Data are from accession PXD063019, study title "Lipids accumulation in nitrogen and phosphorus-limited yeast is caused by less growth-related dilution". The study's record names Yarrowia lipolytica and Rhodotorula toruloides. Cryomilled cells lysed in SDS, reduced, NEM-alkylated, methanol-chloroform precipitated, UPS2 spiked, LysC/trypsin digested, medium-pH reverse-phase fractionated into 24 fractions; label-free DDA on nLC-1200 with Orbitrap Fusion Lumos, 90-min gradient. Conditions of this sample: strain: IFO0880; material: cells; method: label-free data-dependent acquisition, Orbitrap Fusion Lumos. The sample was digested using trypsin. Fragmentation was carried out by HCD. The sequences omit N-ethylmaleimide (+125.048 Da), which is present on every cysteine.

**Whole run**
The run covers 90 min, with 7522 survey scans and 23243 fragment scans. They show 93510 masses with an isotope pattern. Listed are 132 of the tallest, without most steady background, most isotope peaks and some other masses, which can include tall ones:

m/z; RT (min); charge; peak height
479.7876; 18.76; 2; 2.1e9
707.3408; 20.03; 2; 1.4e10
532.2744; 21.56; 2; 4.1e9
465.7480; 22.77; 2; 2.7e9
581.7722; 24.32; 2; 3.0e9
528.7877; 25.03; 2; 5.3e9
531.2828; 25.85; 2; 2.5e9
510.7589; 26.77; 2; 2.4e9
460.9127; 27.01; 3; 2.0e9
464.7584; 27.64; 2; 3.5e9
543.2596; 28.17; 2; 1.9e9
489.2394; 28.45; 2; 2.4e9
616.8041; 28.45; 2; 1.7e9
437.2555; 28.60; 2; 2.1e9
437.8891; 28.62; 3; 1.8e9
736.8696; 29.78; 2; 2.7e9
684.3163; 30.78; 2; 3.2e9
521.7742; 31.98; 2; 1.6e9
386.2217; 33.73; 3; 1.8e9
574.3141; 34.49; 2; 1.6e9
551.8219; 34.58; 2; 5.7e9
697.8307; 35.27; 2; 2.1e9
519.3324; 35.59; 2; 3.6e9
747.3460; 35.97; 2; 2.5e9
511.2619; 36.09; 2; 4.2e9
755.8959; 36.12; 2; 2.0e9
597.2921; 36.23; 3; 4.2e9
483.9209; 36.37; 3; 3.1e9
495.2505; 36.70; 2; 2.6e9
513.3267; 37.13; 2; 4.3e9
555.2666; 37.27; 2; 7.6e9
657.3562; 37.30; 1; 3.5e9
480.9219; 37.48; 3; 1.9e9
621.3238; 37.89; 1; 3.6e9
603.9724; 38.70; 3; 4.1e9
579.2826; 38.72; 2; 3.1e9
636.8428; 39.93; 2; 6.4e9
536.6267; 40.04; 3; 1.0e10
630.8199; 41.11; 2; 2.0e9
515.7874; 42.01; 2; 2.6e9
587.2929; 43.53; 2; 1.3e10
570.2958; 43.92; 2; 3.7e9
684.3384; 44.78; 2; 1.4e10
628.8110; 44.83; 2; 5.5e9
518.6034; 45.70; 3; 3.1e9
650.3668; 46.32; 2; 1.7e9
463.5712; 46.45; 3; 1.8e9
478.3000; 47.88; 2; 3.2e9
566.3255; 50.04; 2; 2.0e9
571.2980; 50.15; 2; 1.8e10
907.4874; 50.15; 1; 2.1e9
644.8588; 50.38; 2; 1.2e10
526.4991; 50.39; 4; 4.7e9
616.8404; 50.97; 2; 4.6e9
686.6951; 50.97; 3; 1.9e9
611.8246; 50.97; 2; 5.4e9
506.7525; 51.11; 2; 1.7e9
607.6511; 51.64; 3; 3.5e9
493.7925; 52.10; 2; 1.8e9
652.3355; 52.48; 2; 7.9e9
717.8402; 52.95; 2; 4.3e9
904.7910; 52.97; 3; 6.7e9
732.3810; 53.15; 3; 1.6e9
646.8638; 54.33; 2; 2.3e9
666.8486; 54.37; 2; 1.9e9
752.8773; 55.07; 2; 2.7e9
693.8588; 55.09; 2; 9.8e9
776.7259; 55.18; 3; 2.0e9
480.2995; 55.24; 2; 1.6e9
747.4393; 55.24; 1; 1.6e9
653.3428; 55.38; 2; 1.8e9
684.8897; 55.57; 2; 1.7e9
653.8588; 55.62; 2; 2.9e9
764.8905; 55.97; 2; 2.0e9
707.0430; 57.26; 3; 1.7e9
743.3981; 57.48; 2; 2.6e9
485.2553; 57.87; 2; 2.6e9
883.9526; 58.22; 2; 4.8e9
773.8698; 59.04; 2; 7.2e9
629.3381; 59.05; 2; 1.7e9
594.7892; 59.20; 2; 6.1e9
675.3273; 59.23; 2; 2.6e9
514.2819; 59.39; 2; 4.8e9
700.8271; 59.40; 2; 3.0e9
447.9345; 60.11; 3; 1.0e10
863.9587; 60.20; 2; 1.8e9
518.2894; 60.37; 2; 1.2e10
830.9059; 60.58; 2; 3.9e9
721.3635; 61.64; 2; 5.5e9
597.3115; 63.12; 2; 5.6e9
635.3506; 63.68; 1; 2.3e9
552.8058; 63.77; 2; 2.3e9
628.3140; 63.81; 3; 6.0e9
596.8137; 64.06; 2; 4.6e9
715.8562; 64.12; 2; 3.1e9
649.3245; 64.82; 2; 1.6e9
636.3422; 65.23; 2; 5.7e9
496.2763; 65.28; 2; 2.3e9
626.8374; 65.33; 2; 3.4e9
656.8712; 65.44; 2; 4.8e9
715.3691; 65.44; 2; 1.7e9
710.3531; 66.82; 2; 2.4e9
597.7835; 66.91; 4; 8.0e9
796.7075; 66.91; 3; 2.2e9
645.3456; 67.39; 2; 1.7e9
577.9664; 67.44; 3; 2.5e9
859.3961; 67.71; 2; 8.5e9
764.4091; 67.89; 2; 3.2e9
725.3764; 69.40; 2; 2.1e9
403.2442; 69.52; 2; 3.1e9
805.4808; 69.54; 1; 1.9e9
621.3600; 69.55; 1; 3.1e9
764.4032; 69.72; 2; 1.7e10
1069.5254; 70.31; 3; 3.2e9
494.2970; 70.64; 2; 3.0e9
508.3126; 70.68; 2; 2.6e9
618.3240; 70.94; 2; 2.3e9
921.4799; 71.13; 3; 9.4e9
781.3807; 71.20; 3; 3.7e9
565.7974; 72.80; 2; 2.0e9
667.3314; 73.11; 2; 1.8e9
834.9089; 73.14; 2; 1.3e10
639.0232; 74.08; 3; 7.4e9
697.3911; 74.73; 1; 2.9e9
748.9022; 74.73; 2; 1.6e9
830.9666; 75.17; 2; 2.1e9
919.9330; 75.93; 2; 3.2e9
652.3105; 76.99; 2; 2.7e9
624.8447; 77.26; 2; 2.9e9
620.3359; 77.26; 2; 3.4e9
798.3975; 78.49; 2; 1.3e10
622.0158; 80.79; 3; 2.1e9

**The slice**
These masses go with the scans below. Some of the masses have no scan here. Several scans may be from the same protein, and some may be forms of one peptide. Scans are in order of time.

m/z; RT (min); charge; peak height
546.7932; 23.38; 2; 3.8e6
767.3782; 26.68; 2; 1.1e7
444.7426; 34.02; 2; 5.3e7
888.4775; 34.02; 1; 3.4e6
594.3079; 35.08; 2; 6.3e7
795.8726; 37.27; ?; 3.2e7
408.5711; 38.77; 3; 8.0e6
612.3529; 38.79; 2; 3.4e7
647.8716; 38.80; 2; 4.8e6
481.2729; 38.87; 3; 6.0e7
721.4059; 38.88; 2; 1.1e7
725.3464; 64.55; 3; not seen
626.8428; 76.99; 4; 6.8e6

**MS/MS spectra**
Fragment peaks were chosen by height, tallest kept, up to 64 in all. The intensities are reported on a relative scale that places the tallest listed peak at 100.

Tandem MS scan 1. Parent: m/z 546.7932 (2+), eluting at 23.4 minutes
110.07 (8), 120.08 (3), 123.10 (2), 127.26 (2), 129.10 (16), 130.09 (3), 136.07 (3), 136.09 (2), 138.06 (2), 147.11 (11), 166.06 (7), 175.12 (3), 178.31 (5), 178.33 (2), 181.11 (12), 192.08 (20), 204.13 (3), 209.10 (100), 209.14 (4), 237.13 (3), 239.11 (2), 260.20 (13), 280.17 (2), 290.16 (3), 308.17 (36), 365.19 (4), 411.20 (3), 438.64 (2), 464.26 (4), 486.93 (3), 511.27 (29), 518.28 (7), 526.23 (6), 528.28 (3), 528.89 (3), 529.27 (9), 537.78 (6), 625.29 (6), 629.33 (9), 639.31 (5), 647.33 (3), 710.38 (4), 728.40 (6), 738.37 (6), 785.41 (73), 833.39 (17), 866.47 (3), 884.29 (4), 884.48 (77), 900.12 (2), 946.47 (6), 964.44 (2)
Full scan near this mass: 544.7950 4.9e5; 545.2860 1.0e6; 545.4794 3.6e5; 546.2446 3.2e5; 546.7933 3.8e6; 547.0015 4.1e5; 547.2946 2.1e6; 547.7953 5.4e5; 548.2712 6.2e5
Fragment ions:
* 147.11 = y1
* 260.20 = y2
* 528.28 = y4
* 629.33 = y5
* 728.40 = y6
* 785.41 = y7
* 884.48 = y8
* 511.27 = y9++
* 209.10 = b2
* 308.17 = b3
* 365.19 = b4
* 464.26 = b5
* 833.39 = b8
* 946.47 = b9
* 129.10 = y1-H2O
* 130.09 = y1-NH3
* 710.38 = y6-H2O
* 866.47 = y8-H2O
* 290.16 = b3-H2O
* 181.11 = a2
* 280.17 = a3
* 537.78 = precursor-H2O++
* 209.14 = HV-CO internal
* 237.13 = HV internal
* 411.20 = GVTH[+15.9949] internal
* 110.07 = Imm-H
Proposed peptide: AHVGVTH[+15.9949]DIK, 0.75
Source protein: Glutamate synthase [NADH] (FGENESH: predicted gene_8.25, A0A0K3CF34), if the peptide is right

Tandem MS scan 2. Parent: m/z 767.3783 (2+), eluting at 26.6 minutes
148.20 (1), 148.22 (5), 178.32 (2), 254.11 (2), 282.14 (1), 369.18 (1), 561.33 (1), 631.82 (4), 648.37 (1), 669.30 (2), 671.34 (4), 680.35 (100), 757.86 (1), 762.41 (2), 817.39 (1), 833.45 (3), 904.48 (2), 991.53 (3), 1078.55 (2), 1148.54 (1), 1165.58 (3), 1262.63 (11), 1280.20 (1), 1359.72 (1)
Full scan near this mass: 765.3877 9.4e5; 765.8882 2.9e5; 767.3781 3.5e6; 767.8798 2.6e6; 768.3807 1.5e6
Fragment ions:
* 561.33 = y5
* 648.37 = y6
* 762.41 = y7
* 833.45 = y8
* 904.48 = y9
* 991.53 = y10
* 1078.55 = y11
* 1165.58 = y12
* 1262.63 = y13
* 631.82 = y13++
* 680.35 = y14++
* 369.18 = b4
* 1148.54 = y12-NH3
* 671.34 = y14-H2O++
* 254.11 = b3-H2O
* 282.14 = SPP internal
Proposed peptide: SSPPSSSAANSATLTR, 0.99
Source protein: BY PROTMAP: gi|472585147|gb|EMS22713.1| protein of gelsolin famlily [Rhodosporidium toruloides NP11] gi|647400088|emb|CDR45193.1| RHTO0S10e06546g1_1 [Rhodosporidium toruloides] (FGENESH: predicted gene_6.133, A0A0K3CFR5)

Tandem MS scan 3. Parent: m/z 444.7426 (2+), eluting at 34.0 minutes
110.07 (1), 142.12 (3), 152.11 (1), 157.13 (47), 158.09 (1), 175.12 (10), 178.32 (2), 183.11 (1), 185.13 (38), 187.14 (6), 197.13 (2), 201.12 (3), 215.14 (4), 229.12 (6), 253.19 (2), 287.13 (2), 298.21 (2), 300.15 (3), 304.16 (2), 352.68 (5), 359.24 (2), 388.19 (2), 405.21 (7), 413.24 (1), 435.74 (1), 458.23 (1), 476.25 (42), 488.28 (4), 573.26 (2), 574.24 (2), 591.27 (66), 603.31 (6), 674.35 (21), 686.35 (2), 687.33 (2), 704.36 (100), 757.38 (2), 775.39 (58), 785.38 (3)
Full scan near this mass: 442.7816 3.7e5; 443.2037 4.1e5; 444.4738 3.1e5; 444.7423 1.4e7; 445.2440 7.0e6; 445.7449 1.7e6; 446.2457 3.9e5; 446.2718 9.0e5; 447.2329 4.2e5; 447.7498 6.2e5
Fragment ions:
* 175.12 = y1
* 304.16 = y2
* 405.21 = y3
* 476.25 = y4
* 591.27 = y5
* 704.36 = y6
* 352.68 = y6++
* 775.39 = y7
* 185.13 = b2
* 298.21 = b3
* 413.24 = b4
* 158.09 = y1-NH3
* 287.13 = y2-NH3
* 388.19 = y3-NH3
* 458.23 = y4-H2O
* 573.26 = y5-H2O
* 574.24 = y5-NH3
* 686.35 = y6-H2O
* 687.33 = y6-NH3
* 757.38 = y7-H2O
* 157.13 = a2
* 435.74 = precursor-H2O++
* 201.12 = LD-CO internal
* 229.12 = LD internal
* 300.15 = ALD internal
Proposed peptide: LALDATER, 0.99
Source protein: BY PROTMAP: gi|472585147|gb|EMS22713.1| protein of gelsolin famlily [Rhodosporidium toruloides NP11] gi|647400088|emb|CDR45193.1| RHTO0S10e06546g1_1 [Rhodosporidium toruloides] (FGENESH: predicted gene_6.133, A0A0K3CFR5)

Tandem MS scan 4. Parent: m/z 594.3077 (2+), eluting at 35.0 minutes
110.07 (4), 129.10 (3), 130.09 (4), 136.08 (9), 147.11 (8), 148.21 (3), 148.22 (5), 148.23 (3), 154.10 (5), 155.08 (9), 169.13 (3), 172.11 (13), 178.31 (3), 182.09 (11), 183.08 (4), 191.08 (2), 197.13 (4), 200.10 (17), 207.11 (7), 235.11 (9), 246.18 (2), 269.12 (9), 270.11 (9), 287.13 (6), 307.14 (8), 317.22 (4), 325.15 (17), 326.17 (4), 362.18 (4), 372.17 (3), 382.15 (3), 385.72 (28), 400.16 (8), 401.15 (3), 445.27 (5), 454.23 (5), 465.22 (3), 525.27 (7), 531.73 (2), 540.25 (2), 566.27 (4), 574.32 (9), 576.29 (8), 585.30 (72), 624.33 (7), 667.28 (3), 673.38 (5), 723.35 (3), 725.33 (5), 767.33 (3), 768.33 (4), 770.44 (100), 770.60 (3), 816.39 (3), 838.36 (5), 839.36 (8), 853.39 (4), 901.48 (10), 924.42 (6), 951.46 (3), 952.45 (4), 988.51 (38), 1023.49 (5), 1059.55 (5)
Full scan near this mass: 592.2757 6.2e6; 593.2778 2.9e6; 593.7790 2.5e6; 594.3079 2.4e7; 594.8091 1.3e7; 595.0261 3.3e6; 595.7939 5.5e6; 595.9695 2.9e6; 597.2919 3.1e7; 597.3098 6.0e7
Fragment ions:
* 147.11 = y1
* 246.18 = y2
* 317.22 = y3
* 445.27 = y4
* 574.32 = y5
* 673.38 = y6
* 770.44 = y7
* 385.72 = y7++
* 901.48 = y8
* 988.51 = y9
* 1059.55 = y10
* 200.10 = b2
* 287.13 = b3
* 129.10 = y1-H2O
* 130.09 = y1-NH3
* 182.09 = b2-H2O
* 183.08 = b2-NH3
* 269.12 = b3-H2O
* 270.11 = b3-NH3
* 400.16 = b4-H2O
* 401.15 = b4-NH3
* 725.33 = b7-H2O
* 853.39 = b8-H2O
* 924.42 = b9-H2O
* 1023.49 = b10-H2O
* 172.11 = a2
* 585.30 = precursor-H2O++
* 169.13 = PV-CO internal
* 197.13 = PV internal
* 326.17 = PVE internal
* 454.23 = PVEQ internal
* 525.27 = PVEQA internal
* 624.33 = PVEQAV internal
Proposed peptide: QASMPVEQAVK, 0.99
Source protein: BY PROTMAP: gi|472585147|gb|EMS22713.1| protein of gelsolin famlily [Rhodosporidium toruloides NP11] gi|647400088|emb|CDR45193.1| RHTO0S10e06546g1_1 [Rhodosporidium toruloides] (FGENESH: predicted gene_6.133, A0A0K3CFR5)

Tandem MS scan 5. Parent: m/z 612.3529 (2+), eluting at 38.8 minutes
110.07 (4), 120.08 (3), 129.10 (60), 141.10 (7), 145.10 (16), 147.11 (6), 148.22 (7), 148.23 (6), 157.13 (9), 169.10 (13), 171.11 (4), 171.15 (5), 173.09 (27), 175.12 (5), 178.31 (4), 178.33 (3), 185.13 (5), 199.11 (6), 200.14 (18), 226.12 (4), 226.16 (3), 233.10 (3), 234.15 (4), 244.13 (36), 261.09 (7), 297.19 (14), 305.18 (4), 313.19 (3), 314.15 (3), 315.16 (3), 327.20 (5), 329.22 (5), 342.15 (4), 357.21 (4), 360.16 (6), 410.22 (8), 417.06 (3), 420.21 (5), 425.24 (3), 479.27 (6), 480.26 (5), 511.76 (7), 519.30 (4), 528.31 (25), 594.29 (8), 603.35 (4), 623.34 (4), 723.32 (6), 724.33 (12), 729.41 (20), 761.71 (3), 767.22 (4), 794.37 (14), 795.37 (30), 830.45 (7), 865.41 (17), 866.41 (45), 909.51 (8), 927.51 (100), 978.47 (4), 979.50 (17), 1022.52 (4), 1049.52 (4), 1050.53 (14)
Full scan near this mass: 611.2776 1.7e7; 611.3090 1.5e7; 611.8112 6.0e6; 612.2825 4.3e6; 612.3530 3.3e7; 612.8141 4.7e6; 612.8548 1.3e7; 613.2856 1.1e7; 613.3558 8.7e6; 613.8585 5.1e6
Fragment ions:
* 147.11 = y1
* 234.15 = y2
* 305.18 = y3
* 420.21 = y4
* 729.41 = y7
* 830.45 = y8
* 927.51 = y9
* 528.31 = y10++
* 169.10 = b2
* 297.19 = b3
* 129.10 = y1-H2O
* 909.51 = y9-H2O
* 519.30 = y10-H2O++
* 141.10 = a2
* 603.35 = precursor-H2O++
* 327.20 = KPT internal
* 425.24 = PIVD internal
Proposed peptide: PAKPTPIVDASK, 0.99
Source protein: Glutamate synthase [NADH] (FGENESH: predicted gene_8.25, A0A0K3CF34)

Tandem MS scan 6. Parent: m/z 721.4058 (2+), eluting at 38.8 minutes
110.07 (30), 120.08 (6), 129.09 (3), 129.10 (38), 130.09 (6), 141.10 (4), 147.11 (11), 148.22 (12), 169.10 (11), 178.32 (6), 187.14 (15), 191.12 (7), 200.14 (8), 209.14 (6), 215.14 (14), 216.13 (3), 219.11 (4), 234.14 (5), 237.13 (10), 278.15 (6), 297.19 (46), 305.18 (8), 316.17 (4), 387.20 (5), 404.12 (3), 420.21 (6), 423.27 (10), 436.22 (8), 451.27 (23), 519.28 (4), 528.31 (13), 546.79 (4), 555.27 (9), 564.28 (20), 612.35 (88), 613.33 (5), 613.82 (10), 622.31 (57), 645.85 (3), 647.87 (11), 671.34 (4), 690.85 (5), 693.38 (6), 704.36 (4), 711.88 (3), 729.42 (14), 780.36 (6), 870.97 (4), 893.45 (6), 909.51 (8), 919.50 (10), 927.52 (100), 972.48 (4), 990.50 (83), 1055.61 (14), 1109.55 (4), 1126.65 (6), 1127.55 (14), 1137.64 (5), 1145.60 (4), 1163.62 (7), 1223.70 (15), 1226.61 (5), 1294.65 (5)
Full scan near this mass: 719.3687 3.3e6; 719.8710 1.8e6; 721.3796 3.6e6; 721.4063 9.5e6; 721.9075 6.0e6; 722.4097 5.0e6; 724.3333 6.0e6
Relative to scan 5, this peptide measures about 218.11 Da heavier. The peaks in common include that scan's y1, y2, y3, y4, y7, y9 and y10++. Moved by the same mass: that scan's b2 to 387.20 (b4 here).
Fragment ions:
* 147.11 = y1
* 234.14 = y2
* 305.18 = y3
* 420.21 = y4
* 519.28 = y5
* 729.42 = y7
* 927.52 = y9
* 1055.61 = y10
* 528.31 = y10++
* 1126.65 = y11
* 1223.70 = y12
* 647.87 = y13++
* 219.11 = b2
* 316.17 = b3
* 387.20 = b4
* 612.35 = b6
* 1137.64 = b11
* 129.10 = y1-H2O
* 130.09 = y1-NH3
* 216.13 = y2-H2O
* 909.51 = y9-H2O
* 191.12 = a2
* 297.19 = PAK internal
* 120.08 = Imm-F
Proposed peptide: FAPAKPTPIVDASK, 0.99
Source protein: Glutamate synthase [NADH] (FGENESH: predicted gene_8.25, A0A0K3CF34)
Likely interfering peptide: TIVHPLNTESAMK/2 at m/z 720.88, with b2 215.14, y2 278.15, y4 436.22, b4 451.27, y7 780.36, y9 990.50, y10 1127.55, b12 1294.65

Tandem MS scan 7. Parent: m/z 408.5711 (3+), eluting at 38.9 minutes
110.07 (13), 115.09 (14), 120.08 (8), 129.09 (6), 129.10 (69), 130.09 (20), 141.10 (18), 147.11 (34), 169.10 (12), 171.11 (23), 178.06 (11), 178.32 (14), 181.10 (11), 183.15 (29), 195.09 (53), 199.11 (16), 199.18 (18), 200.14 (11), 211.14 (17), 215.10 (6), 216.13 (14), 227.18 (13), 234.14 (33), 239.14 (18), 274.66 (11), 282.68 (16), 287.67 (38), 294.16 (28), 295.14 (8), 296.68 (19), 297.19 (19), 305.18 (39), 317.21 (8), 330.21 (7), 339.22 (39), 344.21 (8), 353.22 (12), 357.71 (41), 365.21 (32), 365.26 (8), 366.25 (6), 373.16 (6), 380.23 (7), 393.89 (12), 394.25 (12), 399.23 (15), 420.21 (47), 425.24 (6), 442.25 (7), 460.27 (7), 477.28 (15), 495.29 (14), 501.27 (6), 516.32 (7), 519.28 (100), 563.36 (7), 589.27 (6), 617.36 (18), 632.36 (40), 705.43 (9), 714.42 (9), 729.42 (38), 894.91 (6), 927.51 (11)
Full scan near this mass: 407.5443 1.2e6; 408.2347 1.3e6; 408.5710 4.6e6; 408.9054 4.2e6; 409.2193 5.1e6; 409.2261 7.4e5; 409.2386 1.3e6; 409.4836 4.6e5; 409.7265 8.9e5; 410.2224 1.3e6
Same neutral mass as scan 5, in a different charge state and at about the same time. The peaks in common include scan 5's b2, b3, y1, y2, y3, y4, y7 and y9.
Fragment ions:
* 147.11 = y1
* 234.14 = y2
* 305.18 = y3
* 420.21 = y4
* 519.28 = y5
* 632.36 = y6
* 729.42 = y7
* 365.21 = y7++
* 927.51 = y9
* 169.10 = b2
* 297.19 = b3
* 394.25 = b4
* 495.29 = b5
* 296.68 = b6++
* 705.43 = b7
* 353.22 = b7++
* 460.27 = b9++
* 129.10 = y1-H2O
* 130.09 = y1-NH3
* 216.13 = y2-H2O
* 501.27 = y5-H2O
* 477.28 = b5-H2O
* 239.14 = b5-H2O++
* 287.67 = b6-H2O++
* 344.21 = b7-H2O++
* 141.10 = a2
* 366.25 = a4
* 171.11 = PT-CO internal
* 181.10 = PT-H2O internal
* 183.15 = PI-CO internal
* 199.11 = PT internal
* 200.14 = AK internal
* 211.14 = PI internal
* 215.10 = VD internal
* 425.24 = PIVD internal
Proposed peptide: PAKPTPIVDASK, 0.99
Source protein: Glutamate synthase [NADH] (FGENESH: predicted gene_8.25, A0A0K3CF34)

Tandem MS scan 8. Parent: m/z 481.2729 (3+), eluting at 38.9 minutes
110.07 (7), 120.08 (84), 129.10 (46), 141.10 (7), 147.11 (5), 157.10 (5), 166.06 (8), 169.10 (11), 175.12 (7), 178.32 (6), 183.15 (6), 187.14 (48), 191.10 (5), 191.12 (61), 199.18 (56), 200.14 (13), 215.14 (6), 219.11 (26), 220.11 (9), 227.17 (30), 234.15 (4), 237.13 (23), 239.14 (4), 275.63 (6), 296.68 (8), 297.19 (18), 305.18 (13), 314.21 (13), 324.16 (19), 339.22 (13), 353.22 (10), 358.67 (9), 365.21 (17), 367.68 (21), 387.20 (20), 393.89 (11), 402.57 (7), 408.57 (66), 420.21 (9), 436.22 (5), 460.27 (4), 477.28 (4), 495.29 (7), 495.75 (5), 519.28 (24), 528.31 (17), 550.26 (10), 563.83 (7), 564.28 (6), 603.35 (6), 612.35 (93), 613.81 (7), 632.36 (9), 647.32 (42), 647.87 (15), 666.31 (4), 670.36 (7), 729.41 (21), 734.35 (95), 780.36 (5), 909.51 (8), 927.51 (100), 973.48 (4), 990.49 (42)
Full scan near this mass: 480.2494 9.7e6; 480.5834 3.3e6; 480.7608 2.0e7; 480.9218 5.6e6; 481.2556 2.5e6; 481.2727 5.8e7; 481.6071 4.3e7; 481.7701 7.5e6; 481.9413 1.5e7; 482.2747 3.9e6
The same neutral mass as scan 6, in a different charge state and at about the same time. The peaks in common include scan 6's y2, y3, y4, y5, y7, y9, y10++ and y13++.
Fragment ions:
* 147.11 = y1
* 234.15 = y2
* 305.18 = y3
* 420.21 = y4
* 519.28 = y5
* 632.36 = y6
* 729.41 = y7
* 365.21 = y7++
* 927.51 = y9
* 528.31 = y10++
* 563.83 = y11++
* 408.57 = y12+++
* 647.87 = y13++
* 219.11 = b2
* 387.20 = b4
* 612.35 = b6
* 129.10 = y1-H2O
* 909.51 = y9-H2O
* 603.35 = y12-H2O++
* 191.12 = a2
* 141.10 = AP-CO internal
* 169.10 = AP internal
* 200.14 = AK internal
* 297.19 = PAK internal
* 495.29 = PAKPT internal
* 120.08 = Imm-F
Proposed peptide: FAPAKPTPIVDASK, 0.99
Source protein: Glutamate synthase [NADH] (FGENESH: predicted gene_8.25, A0A0K3CF34)
Likely interfering peptide: TIVHPLNTESAMK/3 at m/z 480.92, with b2 215.14, b3 314.21, y4 436.22, y6 666.31, y7 780.36, y9 990.49

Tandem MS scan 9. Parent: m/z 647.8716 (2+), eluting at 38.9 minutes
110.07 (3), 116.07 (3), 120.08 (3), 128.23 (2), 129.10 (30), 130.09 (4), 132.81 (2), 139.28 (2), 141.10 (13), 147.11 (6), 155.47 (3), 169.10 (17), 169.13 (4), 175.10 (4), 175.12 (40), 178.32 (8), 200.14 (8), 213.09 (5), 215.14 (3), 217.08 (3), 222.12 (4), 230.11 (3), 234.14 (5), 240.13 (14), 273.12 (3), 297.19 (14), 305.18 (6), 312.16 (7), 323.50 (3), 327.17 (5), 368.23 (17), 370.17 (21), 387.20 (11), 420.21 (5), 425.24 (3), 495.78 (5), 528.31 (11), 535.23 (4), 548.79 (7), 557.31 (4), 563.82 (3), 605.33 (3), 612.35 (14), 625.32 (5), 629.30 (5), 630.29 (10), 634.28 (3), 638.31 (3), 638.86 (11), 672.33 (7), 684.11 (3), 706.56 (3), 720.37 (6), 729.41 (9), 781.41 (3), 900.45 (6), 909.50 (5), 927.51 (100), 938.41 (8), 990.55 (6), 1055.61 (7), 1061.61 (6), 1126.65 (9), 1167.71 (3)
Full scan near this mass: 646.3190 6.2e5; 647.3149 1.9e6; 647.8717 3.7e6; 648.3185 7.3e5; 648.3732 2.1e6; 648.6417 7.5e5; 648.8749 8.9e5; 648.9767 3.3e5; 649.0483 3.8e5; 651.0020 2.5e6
Relative to scan 7, this peptide measures about 71.04 Da heavier. The two peak together, so the shorter may have broken off the longer in the ion source. The peaks in common include scan 7's y1, y2, y3, y4, y7 and y9. Shifted by that mass, divided by the ion's charge: scan 7's b2 to 240.13 (b3 here), b3 to 368.23 (b4 here), b9++ to 495.78 (b10++ here).
Fragment ions:
* 147.11 = y1
* 234.14 = y2
* 305.18 = y3
* 420.21 = y4
* 729.41 = y7
* 927.51 = y9
* 1055.61 = y10
* 528.31 = y10++
* 1126.65 = y11
* 563.82 = y11++
* 612.35 = y12++
* 169.10 = b2
* 240.13 = b3
* 368.23 = b4
* 990.55 = b10
* 495.78 = b10++
* 1061.61 = b11
* 129.10 = y1-H2O
* 130.09 = y1-NH3
* 909.50 = y9-H2O
* 222.12 = b3-H2O
* 141.10 = a2
* 638.86 = precursor-H2O++
* 200.14 = AK internal
* 297.19 = PAK internal
Proposed peptide: APAKPTPIVDASK, 0.99
Source protein: Glutamate synthase [NADH] (FGENESH: predicted gene_8.25, A0A0K3CF34)

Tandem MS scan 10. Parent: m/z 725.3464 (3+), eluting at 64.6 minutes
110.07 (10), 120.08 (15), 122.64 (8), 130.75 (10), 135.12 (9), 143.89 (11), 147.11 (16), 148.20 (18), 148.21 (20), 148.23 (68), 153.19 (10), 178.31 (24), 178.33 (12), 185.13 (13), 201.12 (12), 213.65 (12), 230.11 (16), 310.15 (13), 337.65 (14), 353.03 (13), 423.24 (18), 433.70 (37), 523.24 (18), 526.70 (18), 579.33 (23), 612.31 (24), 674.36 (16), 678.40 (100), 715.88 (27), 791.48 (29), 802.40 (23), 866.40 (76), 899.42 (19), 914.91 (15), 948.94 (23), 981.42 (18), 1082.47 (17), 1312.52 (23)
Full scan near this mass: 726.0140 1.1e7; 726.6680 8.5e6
Fragment ions:
* 147.11 = y1
* 523.24 = y4
* 866.40 = y7
* 433.70 = y7++
* 981.42 = y8
* 1082.47 = y9
* 1312.52 = y11
* 310.15 = b3
* 423.24 = b4
* 579.33 = b6
* 678.40 = b7
* 791.48 = b8
* 948.94 = b18++
* 802.40 = y7-CH4SO
* 185.13 = AI internal
* 110.07 = Imm-H
Proposed peptide: THAIVGVLADDTDPM[+15.9949]VNMMK, 0.90 or THAIVGVLADDTDPMVNM[+15.9949]MK, 0.05
Same sequence; the site is what is uncertain.
Source protein: 26S proteasome regulatory subunit 4 homolog (AAT19DRAFT_11458, A0A2S9ZWU1)

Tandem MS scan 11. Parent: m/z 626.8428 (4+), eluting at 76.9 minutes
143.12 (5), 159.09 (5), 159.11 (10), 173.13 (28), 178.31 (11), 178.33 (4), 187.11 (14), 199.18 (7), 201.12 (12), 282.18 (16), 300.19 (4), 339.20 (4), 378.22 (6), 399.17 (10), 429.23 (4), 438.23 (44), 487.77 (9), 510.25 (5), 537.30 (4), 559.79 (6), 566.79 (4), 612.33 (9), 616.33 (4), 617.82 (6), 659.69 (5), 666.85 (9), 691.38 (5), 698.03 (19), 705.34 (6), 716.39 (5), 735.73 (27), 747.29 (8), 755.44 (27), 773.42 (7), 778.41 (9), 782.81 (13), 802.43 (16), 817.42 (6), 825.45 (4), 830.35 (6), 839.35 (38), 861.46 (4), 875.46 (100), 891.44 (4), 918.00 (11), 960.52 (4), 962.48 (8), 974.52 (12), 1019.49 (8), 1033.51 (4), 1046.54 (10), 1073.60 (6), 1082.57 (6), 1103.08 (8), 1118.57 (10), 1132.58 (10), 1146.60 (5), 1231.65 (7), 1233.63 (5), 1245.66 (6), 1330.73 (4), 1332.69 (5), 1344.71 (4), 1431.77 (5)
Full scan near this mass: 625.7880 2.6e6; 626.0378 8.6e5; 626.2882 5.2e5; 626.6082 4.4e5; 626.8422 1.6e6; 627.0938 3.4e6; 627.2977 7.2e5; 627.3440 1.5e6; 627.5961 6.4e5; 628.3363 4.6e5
Fragment ions:
* 691.38 = y6
* 778.41 = y7
* 875.46 = y8
* 438.23 = y8++
* 974.52 = y9
* 487.77 = y9++
* 1073.60 = y10
* 537.30 = y10++
* 918.00 = y16++
* 612.33 = y16+++
* 659.69 = y18+++
* 1046.54 = y19++
* 698.03 = y19+++
* 1103.08 = y20++
* 735.73 = y20+++
* 773.42 = y21+++
* 802.43 = y22+++
* 187.11 = b2
* 300.19 = b3
* 1146.60 = b11
* 1332.69 = b12
* 666.85 = b12++
* 1431.77 = b13
* 716.39 = b13++
* 429.23 = y8-H2O++
* 282.18 = b3-H2O
* 159.11 = a2
* 173.13 = SI-CO internal
* 201.12 = SI internal
* 159.09 = Imm-W
Proposed peptide: VSIIDAAPHEIWVVVPSSATERK, 0.99
Source protein: BY PROTMAP: gi|472585147|gb|EMS22713.1| protein of gelsolin famlily [Rhodosporidium toruloides NP11] gi|647400088|emb|CDR45193.1| RHTO0S10e06546g1_1 [Rhodosporidium toruloides] (FGENESH: predicted gene_6.133, A0A0K3CFR5)

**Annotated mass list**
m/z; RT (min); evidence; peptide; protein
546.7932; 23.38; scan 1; AHVGVTH[+15.9949]DIK (uncertain); Glutamate synthase [NADH] (A0A0K3CF34), if the peptide is right
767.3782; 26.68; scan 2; SSPPSSSAANSATLTR; BY PROTMAP: gi|472585147|gb|EMS22713.1| protein of gelsolin famlily [Rhodosporidium toruloides NP11] gi|647400088|emb|CDR45193.1| RHTO0S10e06546g1_1 [Rhodosporidium toruloides] (A0A0K3CFR5)
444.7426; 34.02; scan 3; LALDATER; BY PROTMAP: gi|472585147|gb|EMS22713.1| protein of gelsolin famlily [Rhodosporidium toruloides NP11] gi|647400088|emb|CDR45193.1| RHTO0S10e06546g1_1 [Rhodosporidium toruloides] (A0A0K3CFR5)
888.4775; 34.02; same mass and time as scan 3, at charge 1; LALDATER; BY PROTMAP: gi|472585147|gb|EMS22713.1| protein of gelsolin famlily [Rhodosporidium toruloides NP11] gi|647400088|emb|CDR45193.1| RHTO0S10e06546g1_1 [Rhodosporidium toruloides] (A0A0K3CFR5)
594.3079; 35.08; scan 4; QASMPVEQAVK; BY PROTMAP: gi|472585147|gb|EMS22713.1| protein of gelsolin famlily [Rhodosporidium toruloides NP11] gi|647400088|emb|CDR45193.1| RHTO0S10e06546g1_1 [Rhodosporidium toruloides] (A0A0K3CFR5)
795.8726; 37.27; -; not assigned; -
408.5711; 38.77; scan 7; PAKPTPIVDASK; Glutamate synthase [NADH] (A0A0K3CF34)
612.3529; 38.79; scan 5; PAKPTPIVDASK; Glutamate synthase [NADH] (A0A0K3CF34)
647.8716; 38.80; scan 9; APAKPTPIVDASK; Glutamate synthase [NADH] (A0A0K3CF34)
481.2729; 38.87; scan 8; FAPAKPTPIVDASK; Glutamate synthase [NADH] (A0A0K3CF34)
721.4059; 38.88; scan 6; FAPAKPTPIVDASK; Glutamate synthase [NADH] (A0A0K3CF34)
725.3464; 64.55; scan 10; THAIVGVLADDTDPM[+15.9949]VNMMK (site uncertain); 26S proteasome regulatory subunit 4 homolog (A0A2S9ZWU1)
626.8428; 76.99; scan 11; VSIIDAAPHEIWVVVPSSATERK; BY PROTMAP: gi|472585147|gb|EMS22713.1| protein of gelsolin famlily [Rhodosporidium toruloides NP11] gi|647400088|emb|CDR45193.1| RHTO0S10e06546g1_1 [Rhodosporidium toruloides] (A0A0K3CFR5)

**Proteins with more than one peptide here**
- Scans 2, 3, 4 and 11: 4 peptides of BY PROTMAP: gi|472585147|gb|EMS22713.1| protein of gelsolin famlily [Rhodosporidium toruloides NP11] gi|647400088|emb|CDR45193.1| RHTO0S10e06546g1_1 [Rhodosporidium toruloides] (FGENESH: predicted gene_6.133, A0A0K3CFR5). These scans cover residues 299-314, 605-615, 972-994 and 999-1006 of its 1070 residues.
- Scans 5, 6, 7, 8 and 9: 3 peptides of Glutamate synthase [NADH] (FGENESH: predicted gene_8.25, A0A0K3CF34). These scans cover residues 1602-1615 of its 2169 residues. Scan 1 may belong here too.